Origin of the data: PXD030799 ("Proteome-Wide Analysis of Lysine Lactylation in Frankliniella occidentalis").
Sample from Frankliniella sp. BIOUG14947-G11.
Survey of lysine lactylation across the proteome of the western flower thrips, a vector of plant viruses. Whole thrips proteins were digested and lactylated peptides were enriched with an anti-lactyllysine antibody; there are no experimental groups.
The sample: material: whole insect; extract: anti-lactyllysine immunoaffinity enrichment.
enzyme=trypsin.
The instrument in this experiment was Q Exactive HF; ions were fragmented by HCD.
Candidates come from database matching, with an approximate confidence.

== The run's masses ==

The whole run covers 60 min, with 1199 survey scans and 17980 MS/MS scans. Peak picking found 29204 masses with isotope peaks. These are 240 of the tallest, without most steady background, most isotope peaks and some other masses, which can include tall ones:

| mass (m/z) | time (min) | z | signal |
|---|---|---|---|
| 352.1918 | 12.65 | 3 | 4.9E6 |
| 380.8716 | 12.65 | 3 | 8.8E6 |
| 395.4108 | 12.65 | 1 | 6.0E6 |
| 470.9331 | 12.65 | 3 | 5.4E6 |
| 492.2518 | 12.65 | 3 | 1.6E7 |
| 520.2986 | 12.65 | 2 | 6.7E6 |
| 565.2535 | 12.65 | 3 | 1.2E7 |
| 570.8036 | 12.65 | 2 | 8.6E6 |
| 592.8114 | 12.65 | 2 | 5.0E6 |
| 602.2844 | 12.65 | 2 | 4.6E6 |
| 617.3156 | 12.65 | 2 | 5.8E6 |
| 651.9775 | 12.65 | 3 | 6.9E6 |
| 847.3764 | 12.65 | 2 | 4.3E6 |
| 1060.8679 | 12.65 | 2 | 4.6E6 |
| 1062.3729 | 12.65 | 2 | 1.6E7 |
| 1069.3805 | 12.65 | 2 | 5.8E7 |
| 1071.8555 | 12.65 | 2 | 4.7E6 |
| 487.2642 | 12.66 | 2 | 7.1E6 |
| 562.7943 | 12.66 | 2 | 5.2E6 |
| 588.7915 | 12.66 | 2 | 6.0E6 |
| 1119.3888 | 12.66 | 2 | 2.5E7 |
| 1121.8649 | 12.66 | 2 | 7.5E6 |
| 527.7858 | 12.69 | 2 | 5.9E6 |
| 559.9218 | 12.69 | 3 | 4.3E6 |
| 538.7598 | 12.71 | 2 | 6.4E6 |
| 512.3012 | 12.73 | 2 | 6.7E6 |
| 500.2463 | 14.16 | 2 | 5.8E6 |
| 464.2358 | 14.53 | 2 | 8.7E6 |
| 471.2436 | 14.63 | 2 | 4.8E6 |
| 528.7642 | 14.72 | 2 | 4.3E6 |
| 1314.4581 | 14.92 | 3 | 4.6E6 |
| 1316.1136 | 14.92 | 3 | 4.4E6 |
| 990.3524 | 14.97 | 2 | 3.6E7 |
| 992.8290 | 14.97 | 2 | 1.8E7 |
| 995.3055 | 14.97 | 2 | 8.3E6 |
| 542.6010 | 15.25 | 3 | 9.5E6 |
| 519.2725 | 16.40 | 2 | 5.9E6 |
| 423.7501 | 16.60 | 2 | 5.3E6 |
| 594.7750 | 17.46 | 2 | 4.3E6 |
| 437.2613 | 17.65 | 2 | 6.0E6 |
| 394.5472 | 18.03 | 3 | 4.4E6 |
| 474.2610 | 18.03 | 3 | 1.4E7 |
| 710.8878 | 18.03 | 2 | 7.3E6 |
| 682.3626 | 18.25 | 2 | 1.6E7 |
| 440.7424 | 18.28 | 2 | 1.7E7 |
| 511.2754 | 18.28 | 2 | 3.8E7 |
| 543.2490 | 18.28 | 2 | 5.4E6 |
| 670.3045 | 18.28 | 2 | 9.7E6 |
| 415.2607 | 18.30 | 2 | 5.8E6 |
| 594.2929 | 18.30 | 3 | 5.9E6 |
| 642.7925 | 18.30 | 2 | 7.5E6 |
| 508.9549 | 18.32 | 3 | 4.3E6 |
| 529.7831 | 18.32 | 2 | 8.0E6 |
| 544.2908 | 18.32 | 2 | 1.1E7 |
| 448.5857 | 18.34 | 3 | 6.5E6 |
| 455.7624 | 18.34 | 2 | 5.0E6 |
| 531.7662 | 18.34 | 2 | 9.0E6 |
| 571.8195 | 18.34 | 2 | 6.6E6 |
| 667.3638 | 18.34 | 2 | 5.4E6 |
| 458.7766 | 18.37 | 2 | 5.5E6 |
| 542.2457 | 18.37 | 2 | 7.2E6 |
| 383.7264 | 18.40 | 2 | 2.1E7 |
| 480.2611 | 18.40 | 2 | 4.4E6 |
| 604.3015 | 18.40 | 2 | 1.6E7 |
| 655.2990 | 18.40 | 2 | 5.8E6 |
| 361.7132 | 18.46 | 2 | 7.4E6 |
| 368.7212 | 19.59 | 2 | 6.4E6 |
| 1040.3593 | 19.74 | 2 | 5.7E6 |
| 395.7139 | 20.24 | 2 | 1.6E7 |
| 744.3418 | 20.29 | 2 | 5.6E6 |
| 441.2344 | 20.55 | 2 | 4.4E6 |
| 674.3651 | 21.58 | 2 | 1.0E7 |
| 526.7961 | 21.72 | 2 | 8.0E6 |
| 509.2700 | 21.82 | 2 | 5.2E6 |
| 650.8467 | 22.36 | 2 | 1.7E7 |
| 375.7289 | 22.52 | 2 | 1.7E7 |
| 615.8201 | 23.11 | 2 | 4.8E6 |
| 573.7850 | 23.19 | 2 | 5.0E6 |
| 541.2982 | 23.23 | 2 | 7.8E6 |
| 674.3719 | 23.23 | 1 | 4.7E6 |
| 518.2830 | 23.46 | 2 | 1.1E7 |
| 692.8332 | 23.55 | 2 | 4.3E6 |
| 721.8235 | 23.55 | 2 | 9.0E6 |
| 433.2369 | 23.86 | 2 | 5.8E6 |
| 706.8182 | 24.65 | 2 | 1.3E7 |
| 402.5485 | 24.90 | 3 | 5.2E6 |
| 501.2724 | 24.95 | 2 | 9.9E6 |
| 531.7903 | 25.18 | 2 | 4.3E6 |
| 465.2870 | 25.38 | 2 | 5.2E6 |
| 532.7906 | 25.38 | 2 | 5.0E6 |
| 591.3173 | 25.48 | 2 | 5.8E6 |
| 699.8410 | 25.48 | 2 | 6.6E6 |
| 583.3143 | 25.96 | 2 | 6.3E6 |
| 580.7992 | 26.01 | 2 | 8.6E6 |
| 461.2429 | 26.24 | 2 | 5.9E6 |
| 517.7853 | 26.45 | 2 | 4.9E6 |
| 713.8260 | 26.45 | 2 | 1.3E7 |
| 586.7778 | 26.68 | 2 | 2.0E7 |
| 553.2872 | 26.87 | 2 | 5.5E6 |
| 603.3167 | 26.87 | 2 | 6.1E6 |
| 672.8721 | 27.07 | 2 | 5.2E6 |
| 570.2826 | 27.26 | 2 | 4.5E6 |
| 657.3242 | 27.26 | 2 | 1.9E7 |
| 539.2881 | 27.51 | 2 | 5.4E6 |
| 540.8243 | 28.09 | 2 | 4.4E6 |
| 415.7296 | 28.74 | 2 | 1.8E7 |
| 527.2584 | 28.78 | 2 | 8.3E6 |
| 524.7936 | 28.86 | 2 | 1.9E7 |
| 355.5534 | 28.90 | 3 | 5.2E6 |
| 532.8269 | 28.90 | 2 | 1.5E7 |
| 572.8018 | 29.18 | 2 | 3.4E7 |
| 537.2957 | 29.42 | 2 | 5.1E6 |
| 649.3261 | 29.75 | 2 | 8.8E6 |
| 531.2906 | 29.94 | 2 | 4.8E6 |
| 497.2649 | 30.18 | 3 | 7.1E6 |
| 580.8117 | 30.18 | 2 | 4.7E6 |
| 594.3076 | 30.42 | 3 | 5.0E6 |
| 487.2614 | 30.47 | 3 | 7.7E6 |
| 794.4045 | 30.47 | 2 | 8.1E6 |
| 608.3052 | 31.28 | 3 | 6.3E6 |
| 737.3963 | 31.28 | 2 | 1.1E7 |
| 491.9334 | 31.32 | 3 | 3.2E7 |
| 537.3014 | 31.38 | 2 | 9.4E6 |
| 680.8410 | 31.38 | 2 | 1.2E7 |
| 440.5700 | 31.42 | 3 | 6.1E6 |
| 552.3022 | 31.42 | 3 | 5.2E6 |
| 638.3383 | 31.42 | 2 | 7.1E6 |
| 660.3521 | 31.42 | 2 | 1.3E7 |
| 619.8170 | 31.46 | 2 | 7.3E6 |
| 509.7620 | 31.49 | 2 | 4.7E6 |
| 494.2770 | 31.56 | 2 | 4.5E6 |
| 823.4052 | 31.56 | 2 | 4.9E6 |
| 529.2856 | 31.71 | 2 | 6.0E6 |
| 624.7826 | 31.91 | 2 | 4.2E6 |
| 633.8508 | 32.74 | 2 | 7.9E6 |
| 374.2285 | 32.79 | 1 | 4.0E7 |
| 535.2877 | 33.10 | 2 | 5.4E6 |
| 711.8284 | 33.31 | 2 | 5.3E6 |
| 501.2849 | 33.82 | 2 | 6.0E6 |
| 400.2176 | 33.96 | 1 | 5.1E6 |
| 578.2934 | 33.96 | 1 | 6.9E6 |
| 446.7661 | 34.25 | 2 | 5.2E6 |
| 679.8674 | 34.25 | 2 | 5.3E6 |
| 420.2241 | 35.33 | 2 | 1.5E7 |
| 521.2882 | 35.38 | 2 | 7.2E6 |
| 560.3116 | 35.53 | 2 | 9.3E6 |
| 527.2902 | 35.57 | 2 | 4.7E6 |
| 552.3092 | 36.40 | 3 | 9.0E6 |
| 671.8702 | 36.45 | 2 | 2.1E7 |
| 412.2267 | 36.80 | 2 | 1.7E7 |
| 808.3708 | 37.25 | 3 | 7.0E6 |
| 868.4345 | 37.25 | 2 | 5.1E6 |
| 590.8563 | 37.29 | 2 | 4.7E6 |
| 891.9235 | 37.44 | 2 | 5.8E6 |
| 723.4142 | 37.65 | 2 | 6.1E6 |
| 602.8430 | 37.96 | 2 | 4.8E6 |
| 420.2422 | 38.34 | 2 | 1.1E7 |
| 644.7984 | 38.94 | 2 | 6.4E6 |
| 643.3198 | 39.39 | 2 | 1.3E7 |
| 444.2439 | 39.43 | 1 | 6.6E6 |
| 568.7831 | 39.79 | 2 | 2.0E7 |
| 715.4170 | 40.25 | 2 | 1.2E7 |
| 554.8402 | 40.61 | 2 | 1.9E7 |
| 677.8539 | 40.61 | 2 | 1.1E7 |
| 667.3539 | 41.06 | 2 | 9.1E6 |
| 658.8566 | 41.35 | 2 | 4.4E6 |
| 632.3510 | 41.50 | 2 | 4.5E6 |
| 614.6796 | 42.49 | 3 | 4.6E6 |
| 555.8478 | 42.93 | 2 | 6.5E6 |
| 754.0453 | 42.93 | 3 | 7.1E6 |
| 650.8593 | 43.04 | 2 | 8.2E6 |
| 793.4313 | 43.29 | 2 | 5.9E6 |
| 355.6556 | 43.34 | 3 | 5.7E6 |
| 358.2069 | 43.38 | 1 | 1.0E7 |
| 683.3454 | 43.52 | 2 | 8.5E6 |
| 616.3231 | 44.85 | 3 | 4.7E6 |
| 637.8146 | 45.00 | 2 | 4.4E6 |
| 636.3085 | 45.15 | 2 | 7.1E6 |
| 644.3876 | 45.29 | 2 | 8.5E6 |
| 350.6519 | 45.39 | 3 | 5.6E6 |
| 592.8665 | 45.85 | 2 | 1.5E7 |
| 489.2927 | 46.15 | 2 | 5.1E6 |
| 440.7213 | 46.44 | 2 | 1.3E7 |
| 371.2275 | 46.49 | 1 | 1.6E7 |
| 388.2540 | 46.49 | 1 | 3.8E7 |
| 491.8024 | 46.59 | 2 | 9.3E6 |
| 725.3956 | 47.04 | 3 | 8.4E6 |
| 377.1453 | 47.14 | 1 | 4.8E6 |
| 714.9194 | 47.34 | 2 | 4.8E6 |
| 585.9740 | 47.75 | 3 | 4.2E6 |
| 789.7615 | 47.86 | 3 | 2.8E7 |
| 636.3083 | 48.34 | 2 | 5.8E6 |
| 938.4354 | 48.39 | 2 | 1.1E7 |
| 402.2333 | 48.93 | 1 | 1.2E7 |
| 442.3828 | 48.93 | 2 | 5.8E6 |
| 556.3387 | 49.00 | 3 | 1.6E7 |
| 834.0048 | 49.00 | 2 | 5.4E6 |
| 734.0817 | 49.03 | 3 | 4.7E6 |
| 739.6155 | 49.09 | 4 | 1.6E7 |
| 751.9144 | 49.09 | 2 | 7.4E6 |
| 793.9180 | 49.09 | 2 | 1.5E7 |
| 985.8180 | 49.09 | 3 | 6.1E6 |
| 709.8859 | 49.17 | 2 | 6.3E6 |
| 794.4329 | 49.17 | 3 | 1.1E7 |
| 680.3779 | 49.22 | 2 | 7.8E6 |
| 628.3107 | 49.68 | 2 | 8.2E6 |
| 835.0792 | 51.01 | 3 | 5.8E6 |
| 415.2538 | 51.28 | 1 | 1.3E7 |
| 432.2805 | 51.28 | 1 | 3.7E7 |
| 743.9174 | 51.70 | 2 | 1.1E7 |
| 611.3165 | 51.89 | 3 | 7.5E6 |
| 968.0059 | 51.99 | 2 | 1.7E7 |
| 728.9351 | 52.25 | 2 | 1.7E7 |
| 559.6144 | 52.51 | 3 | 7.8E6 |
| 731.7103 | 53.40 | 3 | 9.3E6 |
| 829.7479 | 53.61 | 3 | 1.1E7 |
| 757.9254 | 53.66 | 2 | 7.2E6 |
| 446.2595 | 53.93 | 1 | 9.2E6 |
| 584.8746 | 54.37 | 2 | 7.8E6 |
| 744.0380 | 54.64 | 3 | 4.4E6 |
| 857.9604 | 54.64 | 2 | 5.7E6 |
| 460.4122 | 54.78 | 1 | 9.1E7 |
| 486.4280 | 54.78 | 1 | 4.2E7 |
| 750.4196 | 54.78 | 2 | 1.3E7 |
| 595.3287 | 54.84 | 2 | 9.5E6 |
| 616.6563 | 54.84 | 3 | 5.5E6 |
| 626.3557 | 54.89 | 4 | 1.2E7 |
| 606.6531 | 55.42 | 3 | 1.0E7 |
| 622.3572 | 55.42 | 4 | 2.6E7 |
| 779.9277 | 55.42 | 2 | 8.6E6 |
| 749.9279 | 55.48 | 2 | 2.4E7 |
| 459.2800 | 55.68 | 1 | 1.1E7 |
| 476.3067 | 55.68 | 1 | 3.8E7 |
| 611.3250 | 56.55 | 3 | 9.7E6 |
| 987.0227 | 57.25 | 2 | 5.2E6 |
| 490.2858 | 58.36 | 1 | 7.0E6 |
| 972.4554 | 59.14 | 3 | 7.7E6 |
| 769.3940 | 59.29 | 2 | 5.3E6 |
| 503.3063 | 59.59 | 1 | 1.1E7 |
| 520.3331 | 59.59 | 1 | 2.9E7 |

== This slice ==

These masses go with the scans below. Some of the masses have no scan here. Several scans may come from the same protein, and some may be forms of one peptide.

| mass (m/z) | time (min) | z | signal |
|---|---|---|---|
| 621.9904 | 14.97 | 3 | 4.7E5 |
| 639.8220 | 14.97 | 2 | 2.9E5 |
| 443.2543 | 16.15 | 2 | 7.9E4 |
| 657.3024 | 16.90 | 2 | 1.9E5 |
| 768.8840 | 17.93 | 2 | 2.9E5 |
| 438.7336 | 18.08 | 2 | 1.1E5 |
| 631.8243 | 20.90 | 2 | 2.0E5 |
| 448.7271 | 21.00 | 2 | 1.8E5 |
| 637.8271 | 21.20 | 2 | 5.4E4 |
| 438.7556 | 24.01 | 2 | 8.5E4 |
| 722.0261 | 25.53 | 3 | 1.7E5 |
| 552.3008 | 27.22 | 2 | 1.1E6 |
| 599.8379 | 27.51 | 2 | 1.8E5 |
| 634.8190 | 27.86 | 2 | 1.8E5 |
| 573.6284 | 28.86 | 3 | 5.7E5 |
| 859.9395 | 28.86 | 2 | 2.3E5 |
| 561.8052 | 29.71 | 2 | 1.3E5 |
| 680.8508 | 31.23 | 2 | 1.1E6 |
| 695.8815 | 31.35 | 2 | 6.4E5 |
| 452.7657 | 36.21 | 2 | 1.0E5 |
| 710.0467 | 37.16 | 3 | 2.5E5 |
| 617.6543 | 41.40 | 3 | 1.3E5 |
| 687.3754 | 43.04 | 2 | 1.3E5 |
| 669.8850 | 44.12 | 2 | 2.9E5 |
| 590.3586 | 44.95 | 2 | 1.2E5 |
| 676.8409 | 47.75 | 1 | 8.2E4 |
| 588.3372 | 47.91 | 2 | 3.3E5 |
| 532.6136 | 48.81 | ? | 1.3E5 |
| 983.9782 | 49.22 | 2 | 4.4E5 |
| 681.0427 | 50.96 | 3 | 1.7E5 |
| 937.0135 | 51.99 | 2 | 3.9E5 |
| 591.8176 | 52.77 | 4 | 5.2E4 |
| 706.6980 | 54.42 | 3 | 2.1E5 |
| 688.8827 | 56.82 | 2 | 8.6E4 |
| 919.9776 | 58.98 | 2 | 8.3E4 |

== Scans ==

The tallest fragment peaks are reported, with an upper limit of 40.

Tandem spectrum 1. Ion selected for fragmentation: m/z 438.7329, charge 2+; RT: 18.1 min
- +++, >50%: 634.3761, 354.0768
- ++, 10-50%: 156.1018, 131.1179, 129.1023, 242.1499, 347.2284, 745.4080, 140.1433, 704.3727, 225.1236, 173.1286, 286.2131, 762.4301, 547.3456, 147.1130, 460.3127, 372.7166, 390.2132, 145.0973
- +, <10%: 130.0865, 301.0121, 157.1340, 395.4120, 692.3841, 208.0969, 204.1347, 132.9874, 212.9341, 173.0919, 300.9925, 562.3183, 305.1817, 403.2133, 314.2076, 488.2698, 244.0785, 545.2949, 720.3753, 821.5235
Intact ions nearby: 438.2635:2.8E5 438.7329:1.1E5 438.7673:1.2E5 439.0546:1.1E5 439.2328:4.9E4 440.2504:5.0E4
Best match: ATNK(+72.02)WGK
Posterior probability: 0.40
Assignments:
147.1130,y1
204.1347,y2
390.2132,y3
704.3727,y5
403.2133,y6^2
173.0919,b2
129.1023,y1-18
130.0865,y1-17
145.0973,a2

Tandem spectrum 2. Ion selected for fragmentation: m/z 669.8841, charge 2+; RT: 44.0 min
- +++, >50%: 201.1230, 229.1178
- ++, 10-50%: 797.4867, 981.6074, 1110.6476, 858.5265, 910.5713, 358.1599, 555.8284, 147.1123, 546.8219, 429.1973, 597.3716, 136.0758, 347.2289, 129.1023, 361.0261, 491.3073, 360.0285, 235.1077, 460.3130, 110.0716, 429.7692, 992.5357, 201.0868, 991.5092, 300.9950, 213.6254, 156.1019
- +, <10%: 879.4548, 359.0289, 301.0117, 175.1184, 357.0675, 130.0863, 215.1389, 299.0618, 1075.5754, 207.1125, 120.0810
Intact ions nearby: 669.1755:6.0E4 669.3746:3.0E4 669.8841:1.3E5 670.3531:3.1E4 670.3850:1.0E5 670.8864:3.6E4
Best match: DIEAIK(+72.02)HITVK
Posterior probability: 0.90
Assignments:
147.1123,y1
347.2289,y3
460.3130,y4
597.3716,y5
797.4867,y6
910.5713,y7
981.6074,y8
491.3073,y8^2
1110.6476,y9
555.8284,y9^2
229.1178,b2
358.1599,b3
429.1973,b4
879.4548,b7
992.5357,b8
129.1023,y1-18
130.0863,y1-17
546.8219,y9-18^2
1075.5754,b9-18
201.1230,a2
201.0868,EA internal
215.1389,IT internal
110.0716,H immonium

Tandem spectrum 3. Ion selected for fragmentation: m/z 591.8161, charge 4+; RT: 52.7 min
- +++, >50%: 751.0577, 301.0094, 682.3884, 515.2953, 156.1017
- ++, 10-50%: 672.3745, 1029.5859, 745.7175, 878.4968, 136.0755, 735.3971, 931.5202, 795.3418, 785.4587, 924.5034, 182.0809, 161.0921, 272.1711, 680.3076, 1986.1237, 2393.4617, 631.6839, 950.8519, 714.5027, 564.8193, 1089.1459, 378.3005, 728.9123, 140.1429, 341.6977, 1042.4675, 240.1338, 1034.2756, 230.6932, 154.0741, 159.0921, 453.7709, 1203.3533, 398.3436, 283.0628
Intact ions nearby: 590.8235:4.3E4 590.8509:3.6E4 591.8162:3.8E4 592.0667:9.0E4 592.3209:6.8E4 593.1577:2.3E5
Best match: IDDQHWLLNK(+72.02)PLHPEAIPR
Posterior probability: 0.85
Assignments:
272.1711,y2
682.3884,y6
341.6977,y6^2
1029.5859,y9
515.2953,y9^2
672.3745,y11^2
728.9123,y12^2
785.4587,y13^2
878.4968,y14^2
631.6839,y15^3
751.0577,y18^3
795.3418,b6
159.0921,W immonium

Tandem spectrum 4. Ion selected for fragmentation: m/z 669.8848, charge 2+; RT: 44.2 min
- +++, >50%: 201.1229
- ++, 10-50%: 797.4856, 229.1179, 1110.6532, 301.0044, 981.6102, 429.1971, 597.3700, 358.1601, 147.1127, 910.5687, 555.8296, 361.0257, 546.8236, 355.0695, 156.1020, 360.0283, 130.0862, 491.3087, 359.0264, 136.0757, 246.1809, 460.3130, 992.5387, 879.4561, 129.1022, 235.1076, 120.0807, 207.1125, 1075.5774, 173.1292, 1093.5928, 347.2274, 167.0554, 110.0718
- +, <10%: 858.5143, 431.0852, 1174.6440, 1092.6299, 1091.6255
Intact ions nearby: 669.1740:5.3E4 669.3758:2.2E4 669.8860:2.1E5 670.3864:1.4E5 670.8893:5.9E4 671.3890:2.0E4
Same precursor as scan 2 and at about the same time. Shared peaks include scan 2's y4, y5, y6, y7, y8, y8^2, y9 and y9^2.
Best match: DIEAIK(+72.02)HITVK
Posterior probability: 0.90
Assignments:
147.1127,y1
246.1809,y2
347.2274,y3
460.3130,y4
597.3700,y5
797.4856,y6
910.5687,y7
981.6102,y8
491.3087,y8^2
1110.6532,y9
555.8296,y9^2
229.1179,b2
358.1601,b3
429.1971,b4
879.4561,b7
992.5387,b8
1093.5928,b9
129.1022,y1-18
130.0862,y1-17
1092.6299,y9-18
546.8236,y9-18^2
1075.5774,b9-18
1174.6440,b10-18
201.1229,a2
110.0718,H immonium

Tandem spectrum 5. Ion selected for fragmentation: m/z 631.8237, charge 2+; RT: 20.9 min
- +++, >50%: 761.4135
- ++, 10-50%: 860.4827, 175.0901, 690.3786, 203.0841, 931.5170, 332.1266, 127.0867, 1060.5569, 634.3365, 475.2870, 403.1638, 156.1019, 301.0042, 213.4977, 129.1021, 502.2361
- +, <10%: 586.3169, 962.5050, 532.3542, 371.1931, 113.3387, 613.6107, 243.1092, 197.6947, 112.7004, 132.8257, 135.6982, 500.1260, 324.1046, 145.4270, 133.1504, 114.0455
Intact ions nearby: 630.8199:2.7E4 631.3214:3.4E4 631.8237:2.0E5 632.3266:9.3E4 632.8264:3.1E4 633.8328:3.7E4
Best match: AMEAVASQGK(+72.02)AK
Posterior probability: 0.85
Assignments:
475.2870,y4
690.3786,y6
761.4135,y7
860.4827,y8
931.5170,y9
1060.5569,y10
203.0841,b2
332.1266,b3
403.1638,b4
502.2361,b5
129.1021,y1-18
586.3169,y5-17
175.0901,a2
371.1931,EAVA internal

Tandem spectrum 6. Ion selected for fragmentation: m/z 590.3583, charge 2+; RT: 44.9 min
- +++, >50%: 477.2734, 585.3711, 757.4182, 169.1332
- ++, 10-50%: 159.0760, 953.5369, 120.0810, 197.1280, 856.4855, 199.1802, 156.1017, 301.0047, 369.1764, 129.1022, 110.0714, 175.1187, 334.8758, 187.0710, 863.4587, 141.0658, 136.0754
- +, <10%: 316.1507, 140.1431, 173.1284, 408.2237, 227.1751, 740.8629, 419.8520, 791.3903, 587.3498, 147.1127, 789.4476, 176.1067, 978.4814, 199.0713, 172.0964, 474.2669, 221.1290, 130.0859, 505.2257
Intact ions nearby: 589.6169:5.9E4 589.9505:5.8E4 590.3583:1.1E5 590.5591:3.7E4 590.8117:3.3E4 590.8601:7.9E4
Best match: LIPVGDPK(+72.02)LR
Posterior probability: 0.90
Assignments:
175.1187,y1
585.3711,y4
757.4182,y6
856.4855,y7
953.5369,y8
477.2734,y8^2
227.1751,b2
199.1802,a2
169.1332,PV-28 internal
197.1280,PV internal
369.1764,PVGD internal

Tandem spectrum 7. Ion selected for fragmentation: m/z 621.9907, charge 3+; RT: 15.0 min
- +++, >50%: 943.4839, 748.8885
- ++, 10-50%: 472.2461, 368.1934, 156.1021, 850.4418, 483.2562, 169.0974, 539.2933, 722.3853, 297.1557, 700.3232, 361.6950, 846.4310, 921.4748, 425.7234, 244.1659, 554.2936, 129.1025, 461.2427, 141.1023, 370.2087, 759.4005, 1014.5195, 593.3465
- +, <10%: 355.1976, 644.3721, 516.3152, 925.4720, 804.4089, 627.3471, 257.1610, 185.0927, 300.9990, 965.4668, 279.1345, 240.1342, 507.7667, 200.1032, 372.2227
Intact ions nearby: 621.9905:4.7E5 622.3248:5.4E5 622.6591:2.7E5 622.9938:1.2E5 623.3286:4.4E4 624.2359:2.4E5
Best match: APAQPGK(+72.02)QAPSDQSGKPK
Posterior probability: 0.40
Assignments:
244.1659,y2
516.3152,y5
644.3721,y6
759.4005,y7
846.4310,y8
943.4839,y9
472.2461,y9^2
1014.5195,y10
507.7667,y10^2
748.8885,y14^2
169.0974,b2
240.1342,b3
368.1934,b4
722.3853,b7
361.6950,b7^2
850.4418,b8
425.7234,b8^2
921.4748,b9
461.2427,b9^2
129.1025,y1-18
627.3471,y6-17
925.4720,y9-18
804.4089,y15-17^2
141.1023,a2
185.0927,PS internal
200.1032,AQ internal
297.1557,PAQ internal
355.1976,PGK(+72.02) internal
370.2087,SGKP internal
483.2562,QPGK(+72.02) internal
554.2936,PGK(+72.02)QA internal

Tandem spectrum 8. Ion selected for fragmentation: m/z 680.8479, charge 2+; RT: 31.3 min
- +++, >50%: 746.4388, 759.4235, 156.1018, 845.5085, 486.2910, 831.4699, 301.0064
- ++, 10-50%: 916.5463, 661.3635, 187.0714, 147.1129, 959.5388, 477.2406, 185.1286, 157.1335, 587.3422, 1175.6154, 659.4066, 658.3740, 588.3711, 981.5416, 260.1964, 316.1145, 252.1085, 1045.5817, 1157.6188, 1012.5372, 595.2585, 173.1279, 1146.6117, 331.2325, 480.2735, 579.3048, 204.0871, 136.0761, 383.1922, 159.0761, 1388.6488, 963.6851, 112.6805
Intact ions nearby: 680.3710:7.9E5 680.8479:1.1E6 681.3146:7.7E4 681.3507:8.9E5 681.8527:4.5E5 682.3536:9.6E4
Best match: GEEEAVSAGK(+72.02)ALK
Posterior probability: 0.90
Assignments:
147.1129,y1
260.1964,y2
331.2325,y3
588.3711,y5
659.4066,y6
746.4388,y7
845.5085,y8
916.5463,y9
1045.5817,y10
187.0714,b2
316.1145,b3
579.3048,y11-17^2
159.0761,a2

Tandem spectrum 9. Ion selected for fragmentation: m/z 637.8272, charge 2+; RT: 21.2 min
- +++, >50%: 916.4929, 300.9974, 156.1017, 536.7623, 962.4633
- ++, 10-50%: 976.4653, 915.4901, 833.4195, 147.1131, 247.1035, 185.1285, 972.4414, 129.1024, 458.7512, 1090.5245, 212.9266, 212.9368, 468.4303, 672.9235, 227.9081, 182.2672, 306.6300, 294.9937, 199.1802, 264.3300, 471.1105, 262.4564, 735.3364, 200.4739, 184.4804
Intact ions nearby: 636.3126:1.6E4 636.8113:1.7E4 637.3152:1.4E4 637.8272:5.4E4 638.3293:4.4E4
Best match: IAQEEEEK(+72.02)VK
Posterior probability: 0.40
Assignments:
147.1131,y1
833.4195,y6
962.4633,y7
1090.5245,y8
185.1285,b2
129.1024,y1-18
536.7623,y8-18^2

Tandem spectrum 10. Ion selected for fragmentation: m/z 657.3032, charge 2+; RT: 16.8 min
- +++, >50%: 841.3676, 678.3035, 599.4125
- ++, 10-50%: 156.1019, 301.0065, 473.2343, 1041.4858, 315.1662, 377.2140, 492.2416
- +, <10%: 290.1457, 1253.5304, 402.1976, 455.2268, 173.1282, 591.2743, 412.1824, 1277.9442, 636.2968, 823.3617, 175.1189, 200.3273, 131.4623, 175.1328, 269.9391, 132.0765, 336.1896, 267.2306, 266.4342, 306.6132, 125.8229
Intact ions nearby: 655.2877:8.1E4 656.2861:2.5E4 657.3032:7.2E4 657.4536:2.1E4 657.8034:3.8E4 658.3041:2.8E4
Best match: ASNK(+72.02)YGEDTTR
Posterior probability: 0.90
Assignments:
175.1189,y1
377.2140,y3
492.2416,y4
678.3035,y6
841.3676,y7
1041.4858,y8
473.2343,b4
636.2968,b5
823.3617,y7-18
412.1824,y7-18^2
455.2268,b4-18
315.1662,NK(+72.02) internal
402.1976,SNK(+72.02) internal

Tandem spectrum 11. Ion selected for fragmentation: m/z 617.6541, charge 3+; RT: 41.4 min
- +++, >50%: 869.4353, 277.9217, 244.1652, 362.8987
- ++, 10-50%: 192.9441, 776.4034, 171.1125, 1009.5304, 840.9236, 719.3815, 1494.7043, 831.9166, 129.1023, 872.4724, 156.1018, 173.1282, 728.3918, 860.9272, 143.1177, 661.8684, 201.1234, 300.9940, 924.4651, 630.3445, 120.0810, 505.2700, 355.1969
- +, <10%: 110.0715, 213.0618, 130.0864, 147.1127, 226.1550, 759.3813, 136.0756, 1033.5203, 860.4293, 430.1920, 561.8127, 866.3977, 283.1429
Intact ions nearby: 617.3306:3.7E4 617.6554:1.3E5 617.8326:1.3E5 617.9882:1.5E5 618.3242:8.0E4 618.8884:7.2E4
Best match: LGENDK(+72.02)LHLEGTVEPK
Posterior probability: 0.90
Assignments:
147.1127,y1
244.1652,y2
630.3445,y6
759.3813,y7
872.4724,y8
1009.5304,y9
505.2700,y9^2
561.8127,y10^2
661.8684,y11^2
719.3815,y12^2
776.4034,y13^2
840.9236,y14^2
869.4353,y15^2
171.1125,b2
129.1023,y1-18
130.0864,y1-17
226.1550,y2-18
355.1969,y3-18
831.9166,y14-18^2
860.4293,y15-18^2
860.9272,y15-17^2
143.1177,a2
173.1282,TV-28 internal
201.1234,TV internal
430.1920,NDK(+72.02) internal
110.0715,H immonium

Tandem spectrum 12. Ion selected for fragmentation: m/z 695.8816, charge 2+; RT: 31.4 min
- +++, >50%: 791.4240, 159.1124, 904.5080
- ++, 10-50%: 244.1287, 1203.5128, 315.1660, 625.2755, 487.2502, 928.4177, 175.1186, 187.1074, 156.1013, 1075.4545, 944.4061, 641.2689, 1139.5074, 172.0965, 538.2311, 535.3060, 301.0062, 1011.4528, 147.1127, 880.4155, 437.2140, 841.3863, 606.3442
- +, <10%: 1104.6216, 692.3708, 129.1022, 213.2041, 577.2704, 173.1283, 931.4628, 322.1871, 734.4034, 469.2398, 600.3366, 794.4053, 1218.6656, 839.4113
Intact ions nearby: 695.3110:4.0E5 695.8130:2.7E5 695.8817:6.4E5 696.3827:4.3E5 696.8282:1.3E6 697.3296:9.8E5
Best match: ATNK(+72.02)LGQATSSIK
Posterior probability: 0.90
Assignments:
147.1127,y1
535.3060,y5
606.3442,y6
734.4034,y7
791.4240,y8
904.5080,y9
1104.6216,y10
1218.6656,y11
487.2502,b4
600.3366,b5
129.1022,y1-18
469.2398,b4-18

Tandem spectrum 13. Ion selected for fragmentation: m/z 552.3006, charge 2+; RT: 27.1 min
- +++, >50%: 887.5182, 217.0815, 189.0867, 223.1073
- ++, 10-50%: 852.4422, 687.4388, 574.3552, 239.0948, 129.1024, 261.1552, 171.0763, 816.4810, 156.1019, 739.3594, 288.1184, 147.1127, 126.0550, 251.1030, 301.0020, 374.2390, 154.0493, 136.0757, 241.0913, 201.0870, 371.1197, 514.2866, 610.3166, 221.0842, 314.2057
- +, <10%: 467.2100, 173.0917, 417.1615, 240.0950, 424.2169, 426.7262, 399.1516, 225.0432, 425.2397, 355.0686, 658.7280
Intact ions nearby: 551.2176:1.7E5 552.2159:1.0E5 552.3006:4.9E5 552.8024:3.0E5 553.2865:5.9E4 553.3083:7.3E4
Best match: SEAELK(+72.02)INK
Posterior probability: 0.90
Assignments:
147.1127,y1
261.1552,y2
374.2390,y3
574.3552,y4
687.4388,y5
816.4810,y6
887.5182,y7
217.0815,b2
288.1184,b3
417.1615,b4
129.1024,y1-18
399.1516,b4-18
189.0867,a2
173.0917,EA-28 internal
201.0870,EA internal
314.2057,LK(+72.02) internal
514.2866,AELK(+72.02) internal

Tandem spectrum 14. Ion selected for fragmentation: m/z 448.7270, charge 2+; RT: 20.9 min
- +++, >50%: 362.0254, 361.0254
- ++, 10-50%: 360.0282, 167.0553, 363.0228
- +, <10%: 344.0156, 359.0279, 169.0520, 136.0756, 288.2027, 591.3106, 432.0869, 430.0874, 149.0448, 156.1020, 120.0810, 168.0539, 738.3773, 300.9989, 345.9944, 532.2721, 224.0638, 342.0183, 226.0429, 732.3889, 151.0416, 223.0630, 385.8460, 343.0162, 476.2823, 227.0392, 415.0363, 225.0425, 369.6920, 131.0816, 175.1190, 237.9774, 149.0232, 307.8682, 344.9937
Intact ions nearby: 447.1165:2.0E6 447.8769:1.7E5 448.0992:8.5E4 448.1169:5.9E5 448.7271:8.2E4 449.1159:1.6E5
Best match: GTFDK(+72.02)TR
Posterior probability: 0.35
Assignments:
175.1190,y1
476.2823,y3
591.3106,y4
738.3773,y5
369.6920,y5^2
131.0816,a2
120.0810,F immonium

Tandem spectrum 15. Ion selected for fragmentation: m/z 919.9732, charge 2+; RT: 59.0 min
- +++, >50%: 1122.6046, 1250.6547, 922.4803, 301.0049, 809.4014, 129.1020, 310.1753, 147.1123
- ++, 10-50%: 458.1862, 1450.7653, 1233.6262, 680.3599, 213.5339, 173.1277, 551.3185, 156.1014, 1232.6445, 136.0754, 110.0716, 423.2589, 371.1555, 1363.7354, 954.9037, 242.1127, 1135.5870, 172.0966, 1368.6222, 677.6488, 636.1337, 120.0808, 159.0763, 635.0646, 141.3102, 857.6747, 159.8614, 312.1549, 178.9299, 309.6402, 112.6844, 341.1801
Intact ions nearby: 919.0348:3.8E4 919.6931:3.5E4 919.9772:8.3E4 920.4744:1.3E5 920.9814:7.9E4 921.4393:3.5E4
Best match: TGTESLQK(+72.02)LEEQLYK
Posterior probability: 0.45
Other candidates: TGTESIQK(+72.02)LEEQLYK - 0.45
The I/L forms fit the peaks equally well.
Assignments, assuming the first:
147.1123,y1
310.1753,y2
423.2589,y3
551.3185,y4
680.3599,y5
809.4014,y6
922.4803,y7
1122.6046,y8
1250.6547,y9
1363.7354,y10
1450.7653,y11
159.0763,b2
129.1020,y1-18
1232.6445,y9-18
1233.6262,y9-17
242.1127,b3-18
371.1555,b4-18
458.1862,b5-18
136.0754,Y immonium

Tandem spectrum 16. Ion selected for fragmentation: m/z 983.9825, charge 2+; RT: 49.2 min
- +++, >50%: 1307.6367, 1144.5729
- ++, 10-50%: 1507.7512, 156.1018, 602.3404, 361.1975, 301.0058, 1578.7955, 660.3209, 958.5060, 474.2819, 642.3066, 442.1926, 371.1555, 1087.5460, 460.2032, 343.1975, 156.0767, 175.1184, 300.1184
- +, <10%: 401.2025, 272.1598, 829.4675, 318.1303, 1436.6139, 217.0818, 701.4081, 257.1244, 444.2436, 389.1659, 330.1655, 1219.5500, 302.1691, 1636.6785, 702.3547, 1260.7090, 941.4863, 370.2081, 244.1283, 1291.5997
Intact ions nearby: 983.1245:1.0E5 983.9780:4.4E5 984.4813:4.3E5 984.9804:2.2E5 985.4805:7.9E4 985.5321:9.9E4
Best match: SETAAK(+72.02)YGEEQVQIWR
Posterior probability: 0.90
Assignments:
175.1184,y1
361.1975,y2
474.2819,y3
602.3404,y4
701.4081,y5
829.4675,y6
958.5060,y7
1087.5460,y8
1144.5729,y9
1307.6367,y10
1507.7512,y11
1578.7955,y12
217.0818,b2
318.1303,b3
389.1659,b4
460.2032,b5
660.3209,b6
941.4863,y7-17
300.1184,b3-18
371.1555,b4-18
442.1926,b5-18
642.3066,b6-18
244.1283,TAA internal
272.1598,AK(+72.02) internal
343.1975,AAK(+72.02) internal
444.2436,TAAK(+72.02) internal

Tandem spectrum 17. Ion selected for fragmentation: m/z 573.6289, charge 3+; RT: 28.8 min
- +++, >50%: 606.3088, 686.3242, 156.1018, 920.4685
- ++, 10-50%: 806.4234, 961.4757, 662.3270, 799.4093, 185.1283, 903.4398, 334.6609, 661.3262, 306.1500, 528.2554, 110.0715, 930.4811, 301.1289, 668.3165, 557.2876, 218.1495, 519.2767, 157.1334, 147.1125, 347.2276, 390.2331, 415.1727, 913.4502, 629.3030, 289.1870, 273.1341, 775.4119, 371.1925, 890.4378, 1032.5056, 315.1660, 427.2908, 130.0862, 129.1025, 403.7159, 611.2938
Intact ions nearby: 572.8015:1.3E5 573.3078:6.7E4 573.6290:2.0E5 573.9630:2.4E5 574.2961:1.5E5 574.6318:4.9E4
Best match: HYGGLTGLNK(+72.02)SETAAK
Posterior probability: 0.90
Assignments:
147.1125,y1
218.1495,y2
289.1870,y3
390.2331,y4
519.2767,y5
606.3088,y6
806.4234,y7
403.7159,y7^2
920.4685,y8
301.1289,b2
415.1727,b4
528.2554,b5
629.3030,b6
686.3242,b7
799.4093,b8
913.4502,b9
557.2876,b10^2
129.1025,y1-18
130.0862,y1-17
903.4398,y8-17
611.2938,b6-18
306.1500,b6-18^2
668.3165,b7-18
334.6609,b7-18^2
273.1341,a2
315.1660,NK(+72.02) internal
110.0715,H immonium

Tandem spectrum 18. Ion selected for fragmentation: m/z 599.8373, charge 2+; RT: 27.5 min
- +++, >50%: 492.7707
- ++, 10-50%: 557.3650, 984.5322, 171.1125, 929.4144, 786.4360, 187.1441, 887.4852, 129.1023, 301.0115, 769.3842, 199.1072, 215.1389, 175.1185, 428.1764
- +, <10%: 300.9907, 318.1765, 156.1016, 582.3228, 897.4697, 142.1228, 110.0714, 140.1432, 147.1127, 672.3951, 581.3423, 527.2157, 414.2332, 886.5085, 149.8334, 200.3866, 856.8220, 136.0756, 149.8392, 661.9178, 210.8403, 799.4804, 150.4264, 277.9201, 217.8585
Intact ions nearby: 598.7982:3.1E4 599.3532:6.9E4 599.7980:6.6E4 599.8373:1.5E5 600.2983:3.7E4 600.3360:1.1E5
Best match: LTPTNDPK(+72.02)LK
Posterior probability: 0.90
Assignments:
147.1127,y1
557.3650,y4
672.3951,y5
786.4360,y6
887.4852,y7
984.5322,y8
492.7707,y8^2
215.1389,b2
129.1023,y1-18
187.1441,a2
171.1125,TP-28 internal
199.1072,TP internal
428.1764,PTND internal

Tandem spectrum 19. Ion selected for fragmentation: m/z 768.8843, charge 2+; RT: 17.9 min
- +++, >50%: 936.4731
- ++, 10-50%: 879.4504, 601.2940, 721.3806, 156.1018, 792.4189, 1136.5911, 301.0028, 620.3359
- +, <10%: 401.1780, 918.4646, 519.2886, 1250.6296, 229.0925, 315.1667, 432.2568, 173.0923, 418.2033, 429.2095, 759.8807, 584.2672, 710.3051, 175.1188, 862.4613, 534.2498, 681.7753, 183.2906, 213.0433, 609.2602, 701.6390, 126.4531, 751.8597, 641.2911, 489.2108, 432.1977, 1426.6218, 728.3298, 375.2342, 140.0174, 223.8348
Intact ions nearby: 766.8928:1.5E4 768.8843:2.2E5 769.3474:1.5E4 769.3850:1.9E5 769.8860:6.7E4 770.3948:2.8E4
Best match: ATNNK(+72.02)GSATTSGSLR
Posterior probability: 0.90
Assignments:
175.1188,y1
375.2342,y3
432.2568,y4
519.2886,y5
620.3359,y6
721.3806,y7
792.4189,y8
879.4504,y9
936.4731,y10
1136.5911,y11
1250.6296,y12
173.0923,b2
401.1780,b4
601.2940,b5
918.4646,y10-18
584.2672,b5-17
641.2911,b6-17
759.8807,precursor-18^2
229.0925,NN internal
315.1667,NK(+72.02) internal
429.2095,NNK(+72.02) internal

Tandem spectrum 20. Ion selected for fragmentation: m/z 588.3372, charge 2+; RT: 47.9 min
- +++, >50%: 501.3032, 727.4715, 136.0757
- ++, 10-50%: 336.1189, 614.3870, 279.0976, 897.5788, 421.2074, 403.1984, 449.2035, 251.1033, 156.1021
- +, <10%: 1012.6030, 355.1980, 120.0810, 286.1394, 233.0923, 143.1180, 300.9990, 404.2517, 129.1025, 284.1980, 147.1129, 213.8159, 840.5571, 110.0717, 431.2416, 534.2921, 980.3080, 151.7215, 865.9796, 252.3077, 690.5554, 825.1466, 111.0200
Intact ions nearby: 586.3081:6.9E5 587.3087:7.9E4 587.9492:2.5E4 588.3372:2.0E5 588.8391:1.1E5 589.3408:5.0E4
Best match: YDGIILPGK(+72.02)K
Posterior probability: 0.90
Assignments:
147.1129,y1
404.2517,y3
501.3032,y4
614.3870,y5
727.4715,y6
840.5571,y7
897.5788,y8
1012.6030,y9
279.0976,b2
336.1189,b3
449.2035,b4
129.1025,y1-18
251.1033,a2
421.2074,a4
284.1980,GII internal
286.1394,DGI internal
355.1980,PGK(+72.02) internal
136.0757,Y immonium

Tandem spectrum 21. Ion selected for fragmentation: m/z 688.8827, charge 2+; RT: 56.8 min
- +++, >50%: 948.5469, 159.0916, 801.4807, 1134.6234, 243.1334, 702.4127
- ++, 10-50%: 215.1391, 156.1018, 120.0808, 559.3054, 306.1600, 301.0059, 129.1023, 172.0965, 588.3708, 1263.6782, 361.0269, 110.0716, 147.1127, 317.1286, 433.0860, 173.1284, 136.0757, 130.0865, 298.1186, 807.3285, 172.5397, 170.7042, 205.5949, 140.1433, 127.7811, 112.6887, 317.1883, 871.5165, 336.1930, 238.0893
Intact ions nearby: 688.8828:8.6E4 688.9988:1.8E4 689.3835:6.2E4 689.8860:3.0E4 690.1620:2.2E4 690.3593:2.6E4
Best match: IEWFVNGK(+72.02)ALK
Posterior probability: 0.90
Assignments:
147.1127,y1
588.3708,y5
702.4127,y6
801.4807,y7
948.5469,y8
1134.6234,y9
1263.6782,y10
243.1334,b2
129.1023,y1-18
130.0865,y1-17
559.3054,y9-17^2
215.1391,a2
120.0808,F immonium
159.0916,W immonium

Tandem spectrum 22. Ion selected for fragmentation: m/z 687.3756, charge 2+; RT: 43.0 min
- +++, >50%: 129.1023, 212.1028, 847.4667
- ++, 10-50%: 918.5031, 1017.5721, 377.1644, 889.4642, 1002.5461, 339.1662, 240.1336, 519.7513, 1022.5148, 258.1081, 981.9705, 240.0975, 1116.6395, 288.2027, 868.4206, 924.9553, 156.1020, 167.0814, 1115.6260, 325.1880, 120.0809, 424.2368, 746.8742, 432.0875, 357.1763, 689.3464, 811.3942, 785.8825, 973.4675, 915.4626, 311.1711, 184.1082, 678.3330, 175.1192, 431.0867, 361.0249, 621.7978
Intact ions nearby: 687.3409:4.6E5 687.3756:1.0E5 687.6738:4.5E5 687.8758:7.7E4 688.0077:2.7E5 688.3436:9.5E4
Best match: EQVVAPK(+72.02)FVER
Posterior probability: 0.90
Assignments:
175.1192,y1
847.4667,y6
424.2368,y6^2
918.5031,y7
1017.5721,y8
1116.6395,y9
258.1081,b2
357.1763,b3
240.0975,b2-18
339.1662,b3-18
120.0809,F immonium

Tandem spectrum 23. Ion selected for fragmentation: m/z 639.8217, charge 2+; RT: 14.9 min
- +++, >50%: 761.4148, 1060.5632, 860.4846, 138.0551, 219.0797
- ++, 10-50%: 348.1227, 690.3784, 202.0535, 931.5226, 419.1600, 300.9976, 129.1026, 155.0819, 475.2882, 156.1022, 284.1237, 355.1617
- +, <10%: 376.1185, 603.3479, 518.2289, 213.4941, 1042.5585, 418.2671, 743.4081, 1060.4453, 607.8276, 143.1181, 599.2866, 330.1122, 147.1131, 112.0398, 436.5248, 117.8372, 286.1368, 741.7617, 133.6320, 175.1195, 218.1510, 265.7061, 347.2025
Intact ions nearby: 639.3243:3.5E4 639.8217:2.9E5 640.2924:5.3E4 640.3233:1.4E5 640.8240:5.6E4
Relative to scan 5, this peptide measures about 16.00 Da heavier. Shared peaks include that scan's y4, y6, y7, y8, y9 and y10. Moved by the same mass: scan 5's b2 to 219.0797, b3 to 348.1227, b4 to 419.1600, b5 to 518.2289.
Best match: AM(+15.99)EAVASQGK(+72.02)AK
Posterior probability: 0.90
Assignments:
147.1131,y1
218.1510,y2
418.2671,y3
475.2882,y4
603.3479,y5
690.3784,y6
761.4148,y7
860.4846,y8
931.5226,y9
1060.5632,y10
219.0797,b2
348.1227,b3
419.1600,b4
518.2289,b5
129.1026,y1-18
743.4081,y7-18
1042.5585,y10-18
155.0819,b2-64
284.1237,b3-64
330.1122,b3-18
355.1617,b4-64
607.8276,precursor-64^2

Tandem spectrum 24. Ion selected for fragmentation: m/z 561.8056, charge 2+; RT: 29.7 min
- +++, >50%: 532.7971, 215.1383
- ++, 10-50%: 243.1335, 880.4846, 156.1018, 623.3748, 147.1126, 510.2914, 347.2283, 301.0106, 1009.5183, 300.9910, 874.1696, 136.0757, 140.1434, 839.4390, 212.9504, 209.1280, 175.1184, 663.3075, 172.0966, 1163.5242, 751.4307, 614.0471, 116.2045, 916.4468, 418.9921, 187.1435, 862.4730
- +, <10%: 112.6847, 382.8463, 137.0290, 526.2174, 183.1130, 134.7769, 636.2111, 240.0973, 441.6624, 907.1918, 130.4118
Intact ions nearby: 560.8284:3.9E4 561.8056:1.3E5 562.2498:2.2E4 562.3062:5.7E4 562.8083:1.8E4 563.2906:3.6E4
Best match: LEEQLYK(+72.02)K
Posterior probability: 0.85
Assignments:
147.1126,y1
347.2283,y2
510.2914,y3
623.3748,y4
751.4307,y5
1009.5183,y7
243.1335,b2
862.4730,y6-18
215.1383,a2
136.0757,Y immonium

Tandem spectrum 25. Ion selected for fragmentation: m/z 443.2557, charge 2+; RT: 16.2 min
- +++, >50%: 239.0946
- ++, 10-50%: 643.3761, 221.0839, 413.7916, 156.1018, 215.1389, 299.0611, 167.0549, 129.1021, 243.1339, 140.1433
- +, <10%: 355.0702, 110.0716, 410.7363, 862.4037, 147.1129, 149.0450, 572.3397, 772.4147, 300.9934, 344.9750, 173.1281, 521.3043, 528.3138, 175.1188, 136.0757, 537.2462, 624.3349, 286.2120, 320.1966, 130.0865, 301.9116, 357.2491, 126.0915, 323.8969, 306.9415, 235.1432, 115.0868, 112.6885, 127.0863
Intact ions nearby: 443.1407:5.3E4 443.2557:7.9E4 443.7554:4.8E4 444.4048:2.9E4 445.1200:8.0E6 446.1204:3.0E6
Best match: LEAGAPK(+72.02)K
Posterior probability: 0.85
Assignments:
147.1129,y1
572.3397,y5
643.3761,y6
772.4147,y7
243.1339,b2
129.1021,y1-18
130.0865,y1-17
215.1389,a2

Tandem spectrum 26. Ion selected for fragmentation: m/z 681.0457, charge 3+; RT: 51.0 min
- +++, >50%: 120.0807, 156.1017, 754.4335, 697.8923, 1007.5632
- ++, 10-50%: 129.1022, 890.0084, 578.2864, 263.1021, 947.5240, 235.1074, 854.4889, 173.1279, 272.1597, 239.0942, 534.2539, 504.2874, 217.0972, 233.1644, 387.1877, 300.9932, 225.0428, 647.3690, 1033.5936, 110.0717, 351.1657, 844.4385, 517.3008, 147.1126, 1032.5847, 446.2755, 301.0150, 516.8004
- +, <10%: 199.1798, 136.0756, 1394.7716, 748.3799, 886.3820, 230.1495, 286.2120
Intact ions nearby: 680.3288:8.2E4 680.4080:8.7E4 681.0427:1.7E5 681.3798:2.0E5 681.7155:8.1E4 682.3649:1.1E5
Best match: FDAK(+72.02)ITGTKPLDVHWLK
Posterior probability: 0.90
Assignments:
147.1126,y1
446.2755,y3
1007.5632,y8
504.2874,y8^2
647.3690,y11^2
1394.7716,y12
697.8923,y12^2
754.4335,y13^2
854.4889,y14^2
890.0084,y15^2
947.5240,y16^2
263.1021,b2
534.2539,b4
748.3799,b6
129.1022,y1-18
235.1074,a2
230.1495,TK internal
272.1597,AK(+72.02) internal
387.1877,DAK(+72.02) internal
110.0717,H immonium
120.0807,F immonium

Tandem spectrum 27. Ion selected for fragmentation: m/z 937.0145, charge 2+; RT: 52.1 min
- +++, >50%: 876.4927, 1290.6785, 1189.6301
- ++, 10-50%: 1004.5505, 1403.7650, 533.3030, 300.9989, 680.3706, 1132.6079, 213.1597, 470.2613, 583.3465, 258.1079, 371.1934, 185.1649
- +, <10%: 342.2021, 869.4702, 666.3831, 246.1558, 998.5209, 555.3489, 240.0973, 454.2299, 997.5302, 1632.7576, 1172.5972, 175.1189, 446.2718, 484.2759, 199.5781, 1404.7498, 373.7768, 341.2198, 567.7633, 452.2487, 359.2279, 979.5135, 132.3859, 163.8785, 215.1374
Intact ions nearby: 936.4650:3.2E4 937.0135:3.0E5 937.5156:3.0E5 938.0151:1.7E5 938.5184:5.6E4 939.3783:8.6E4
Best match: VLEQLTGQQPVFSK(+72.02)AR
Posterior probability: 0.90
Assignments:
175.1189,y1
246.1558,y2
446.2718,y3
533.3030,y4
680.3706,y5
876.4927,y7
1004.5505,y8
1132.6079,y9
1189.6301,y10
1290.6785,y11
1403.7650,y12
213.1597,b2
342.2021,b3
470.2613,b4
583.3465,b5
869.4702,b8
997.5302,b9
1172.5972,y10-17
452.2487,b4-18
666.3831,b6-18
979.5135,b9-18
185.1649,a2
555.3489,a5
215.1374,LT internal
240.0973,EQ-18 internal
258.1079,EQ internal
371.1934,LEQ internal
484.2759,LEQL internal

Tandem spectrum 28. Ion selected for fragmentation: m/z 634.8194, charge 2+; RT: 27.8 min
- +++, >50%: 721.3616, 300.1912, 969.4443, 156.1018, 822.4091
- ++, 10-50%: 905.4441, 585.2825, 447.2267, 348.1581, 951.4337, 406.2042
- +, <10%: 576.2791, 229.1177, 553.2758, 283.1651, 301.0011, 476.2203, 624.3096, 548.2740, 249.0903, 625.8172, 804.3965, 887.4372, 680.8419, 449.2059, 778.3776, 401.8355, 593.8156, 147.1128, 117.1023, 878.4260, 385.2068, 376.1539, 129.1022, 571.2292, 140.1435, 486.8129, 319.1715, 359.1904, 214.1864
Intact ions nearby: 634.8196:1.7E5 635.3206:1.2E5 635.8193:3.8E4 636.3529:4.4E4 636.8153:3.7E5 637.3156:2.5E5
Best match: VK(+72.02)M(+15.99)TPAFSSGR
Posterior probability: 0.90
Assignments:
319.1715,y3
406.2042,y4
553.2758,y5
624.3096,y6
721.3616,y7
822.4091,y8
969.4443,y9
585.2825,y10^2
300.1912,b2
447.2267,b3
548.2740,b4
804.3965,y8-18
905.4441,y9-64
951.4337,y9-18
476.2203,y9-18^2
576.2791,y10-18^2
283.1651,b2-17
625.8172,precursor-18^2
249.0903,M(+15.99)T internal
348.1581,K(+72.02)M(+15.99) internal
449.2059,K(+72.02)M(+15.99)T internal

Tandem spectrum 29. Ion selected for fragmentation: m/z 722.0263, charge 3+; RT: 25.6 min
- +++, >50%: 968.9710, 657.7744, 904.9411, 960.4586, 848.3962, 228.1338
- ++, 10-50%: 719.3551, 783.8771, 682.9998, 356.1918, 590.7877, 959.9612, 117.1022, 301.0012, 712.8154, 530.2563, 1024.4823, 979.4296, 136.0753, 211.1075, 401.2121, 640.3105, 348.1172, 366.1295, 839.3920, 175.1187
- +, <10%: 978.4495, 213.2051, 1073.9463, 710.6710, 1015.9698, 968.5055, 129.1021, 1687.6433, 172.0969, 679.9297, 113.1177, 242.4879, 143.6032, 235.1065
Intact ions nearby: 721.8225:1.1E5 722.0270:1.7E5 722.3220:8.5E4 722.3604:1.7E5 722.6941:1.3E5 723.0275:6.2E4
Best match: VQQLEEGK(+72.02)GPQRPDEPER
Posterior probability: 0.90
Assignments:
175.1187,y1
401.2121,y3
530.2563,y4
590.7877,y10^2
719.3551,y12^2
783.8771,y13^2
848.3962,y14^2
904.9411,y15^2
968.9710,y16^2
228.1338,b2
356.1918,b3
839.3920,y14-18^2
959.9612,y16-18^2
960.4586,y16-17^2
211.1075,b2-17

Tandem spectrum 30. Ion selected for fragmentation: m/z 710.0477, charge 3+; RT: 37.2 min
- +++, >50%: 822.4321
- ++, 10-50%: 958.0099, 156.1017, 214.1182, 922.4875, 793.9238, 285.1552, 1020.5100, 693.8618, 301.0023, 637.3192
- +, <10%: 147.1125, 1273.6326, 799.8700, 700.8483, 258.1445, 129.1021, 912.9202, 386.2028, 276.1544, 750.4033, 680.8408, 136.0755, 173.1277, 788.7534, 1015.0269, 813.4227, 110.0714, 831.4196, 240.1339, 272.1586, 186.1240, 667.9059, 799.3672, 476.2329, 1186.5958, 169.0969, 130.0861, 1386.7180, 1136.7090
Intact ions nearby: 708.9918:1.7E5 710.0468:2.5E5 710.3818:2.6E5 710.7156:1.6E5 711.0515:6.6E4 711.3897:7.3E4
Best match: VNAK(+72.02)GSIISESQRPEALEK
Posterior probability: 0.90
Assignments:
147.1125,y1
276.1544,y2
1186.5958,y10
1273.6326,y11
637.3192,y11^2
1386.7180,y12
693.8618,y12^2
750.4033,y13^2
793.9238,y14^2
822.4321,y15^2
922.4875,y16^2
958.0099,y17^2
1015.0269,y18^2
214.1182,b2
285.1552,b3
129.1021,y1-18
130.0861,y1-17
258.1445,y2-18
813.4227,y15-18^2
186.1240,a2
272.1586,AK(+72.02) internal
386.2028,NAK(+72.02) internal

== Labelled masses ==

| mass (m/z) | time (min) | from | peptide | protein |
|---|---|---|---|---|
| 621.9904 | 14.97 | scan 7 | APAQPGK(+72.02)QAPSDQSGKPK (only a guess) | Titin (A0A9C6U6V3), if the peptide is right |
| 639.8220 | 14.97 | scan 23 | AM(+15.99)EAVASQGK(+72.02)AK | Phosphoglycerate mutase (A0A6J1TG39) |
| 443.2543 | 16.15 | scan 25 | LEAGAPK(+72.02)K | Titin (A0A9C6U6V3) |
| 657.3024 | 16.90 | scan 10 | ASNK(+72.02)YGEDTTR | Titin (A0A9C6U6V3) |
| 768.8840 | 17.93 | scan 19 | ATNNK(+72.02)GSATTSGSLR | Titin (A0A9C6U6V3) |
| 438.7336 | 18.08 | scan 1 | ATNK(+72.02)WGK (only a guess) | Titin (A0A9C6U6V3), if the peptide is right |
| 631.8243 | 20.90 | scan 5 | AMEAVASQGK(+72.02)AK | Phosphoglycerate mutase (A0A6J1TG39) |
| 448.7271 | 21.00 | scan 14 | GTFDK(+72.02)TR (only a guess) | Titin (A0A9C6U6V3), if the peptide is right |
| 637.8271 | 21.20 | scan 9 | IAQEEEEK(+72.02)VK (only a guess) | Titin (A0A9C6U6V3), if the peptide is right |
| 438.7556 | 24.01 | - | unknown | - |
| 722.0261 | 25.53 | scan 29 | VQQLEEGK(+72.02)GPQRPDEPER | Titin (A0A9C6U6V3) |
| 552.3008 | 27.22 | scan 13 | SEAELK(+72.02)INK | Cytochrome P450 6k1 (A0A6J1TJ08) |
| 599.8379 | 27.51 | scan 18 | LTPTNDPK(+72.02)LK | Titin (A0A9C6U6V3) |
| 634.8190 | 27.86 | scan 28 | VK(+72.02)M(+15.99)TPAFSSGR | Cytochrome P450 6k1 (A0A6J1TJ08) |
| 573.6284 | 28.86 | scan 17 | HYGGLTGLNK(+72.02)SETAAK | Phosphoglycerate mutase (A0A6J1TG39) |
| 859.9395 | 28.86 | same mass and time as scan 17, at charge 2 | HYGGLTGLNK(+72.02)SETAAK | Phosphoglycerate mutase (A0A6J1TG39) |
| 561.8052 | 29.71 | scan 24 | LEEQLYK(+72.02)K | Titin (A0A9C6U6V3) |
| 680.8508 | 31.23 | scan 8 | GEEEAVSAGK(+72.02)ALK | Phosphoglycerate mutase (A0A6J1TG39) |
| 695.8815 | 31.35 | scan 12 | ATNK(+72.02)LGQATSSIK | Titin (A0A9C6U6V3) |
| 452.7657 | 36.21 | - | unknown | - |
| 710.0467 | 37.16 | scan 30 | VNAK(+72.02)GSIISESQRPEALEK | Titin (A0A9C6U6V3) |
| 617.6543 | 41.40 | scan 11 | LGENDK(+72.02)LHLEGTVEPK | Titin (A0A9C6U6V3) |
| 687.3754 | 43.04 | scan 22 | EQVVAPK(+72.02)FVER | Titin (A0A9C6U6V3) |
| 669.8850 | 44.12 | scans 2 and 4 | DIEAIK(+72.02)HITVK | Cytochrome P450 6k1 (A0A6J1TJ08) |
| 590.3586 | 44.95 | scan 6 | LIPVGDPK(+72.02)LR | Titin (A0A9C6U6V3) |
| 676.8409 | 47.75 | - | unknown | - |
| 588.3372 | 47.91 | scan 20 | YDGIILPGK(+72.02)K | 60S ribosomal protein L11 (A0A6J1SJL9) |
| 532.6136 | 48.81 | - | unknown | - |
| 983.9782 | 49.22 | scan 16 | SETAAK(+72.02)YGEEQVQIWR | Phosphoglycerate mutase (A0A6J1TG39) |
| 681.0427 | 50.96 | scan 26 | FDAK(+72.02)ITGTKPLDVHWLK | Titin (A0A9C6U6V3) |
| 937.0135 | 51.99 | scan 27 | VLEQLTGQQPVFSK(+72.02)AR | 60S ribosomal protein L11 (A0A6J1SJL9) |
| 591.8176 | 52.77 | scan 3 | IDDQHWLLNK(+72.02)PLHPEAIPR | Titin (A0A9C6U6V3) |
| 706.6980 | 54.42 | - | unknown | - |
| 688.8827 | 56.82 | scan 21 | IEWFVNGK(+72.02)ALK | Titin (A0A9C6U6V3) |
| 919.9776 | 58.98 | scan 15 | TGTESLQK(+72.02)LEEQLYK (I or L uncertain) | Titin (A0A9C6U6V3) |

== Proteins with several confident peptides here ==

- Scans 2, 4, 13 and 28: 3 peptides of Cytochrome P450 6k1 (LOC113217700, A0A6J1TJ08, Frankliniella occidentalis). These scans cover residues 88-98, 135-145 and 475-483 of its 502 residues.
- Scans 3, 6, 10, 11, 12, 15, 18, 19, 21, 22, 24, 25, 26, 29 and 30: 15 peptides of Titin (LOC113211101, A0A9C6U6V3, Frankliniella occidentalis). These scans cover residues 499-509, 1748-1757, 1935-1947, 2158-2168, 2349-2367, 2371-2378, 2501-2518, 2749-2767, 2865-2879, 2939-2954, 3252-3262, 3470-3479, 3693-3708 and 4641-4657 of its 13216 residues. Scans 1, 7, 9 and 14 may belong here too.
- Scans 5, 8, 16, 17 and 23: 4 peptides of Phosphoglycerate mutase (LOC113215315, A0A6J1TG39, Frankliniella occidentalis). These scans cover residues 34-46, 91-116 and 243-254 of its 254 residues.
- Scans 20 and 27: 2 peptides of 60S ribosomal protein L11 (LOC113208398, A0A6J1SJL9, Frankliniella occidentalis). These scans cover residues 47-62 and 178-187 of its 187 residues.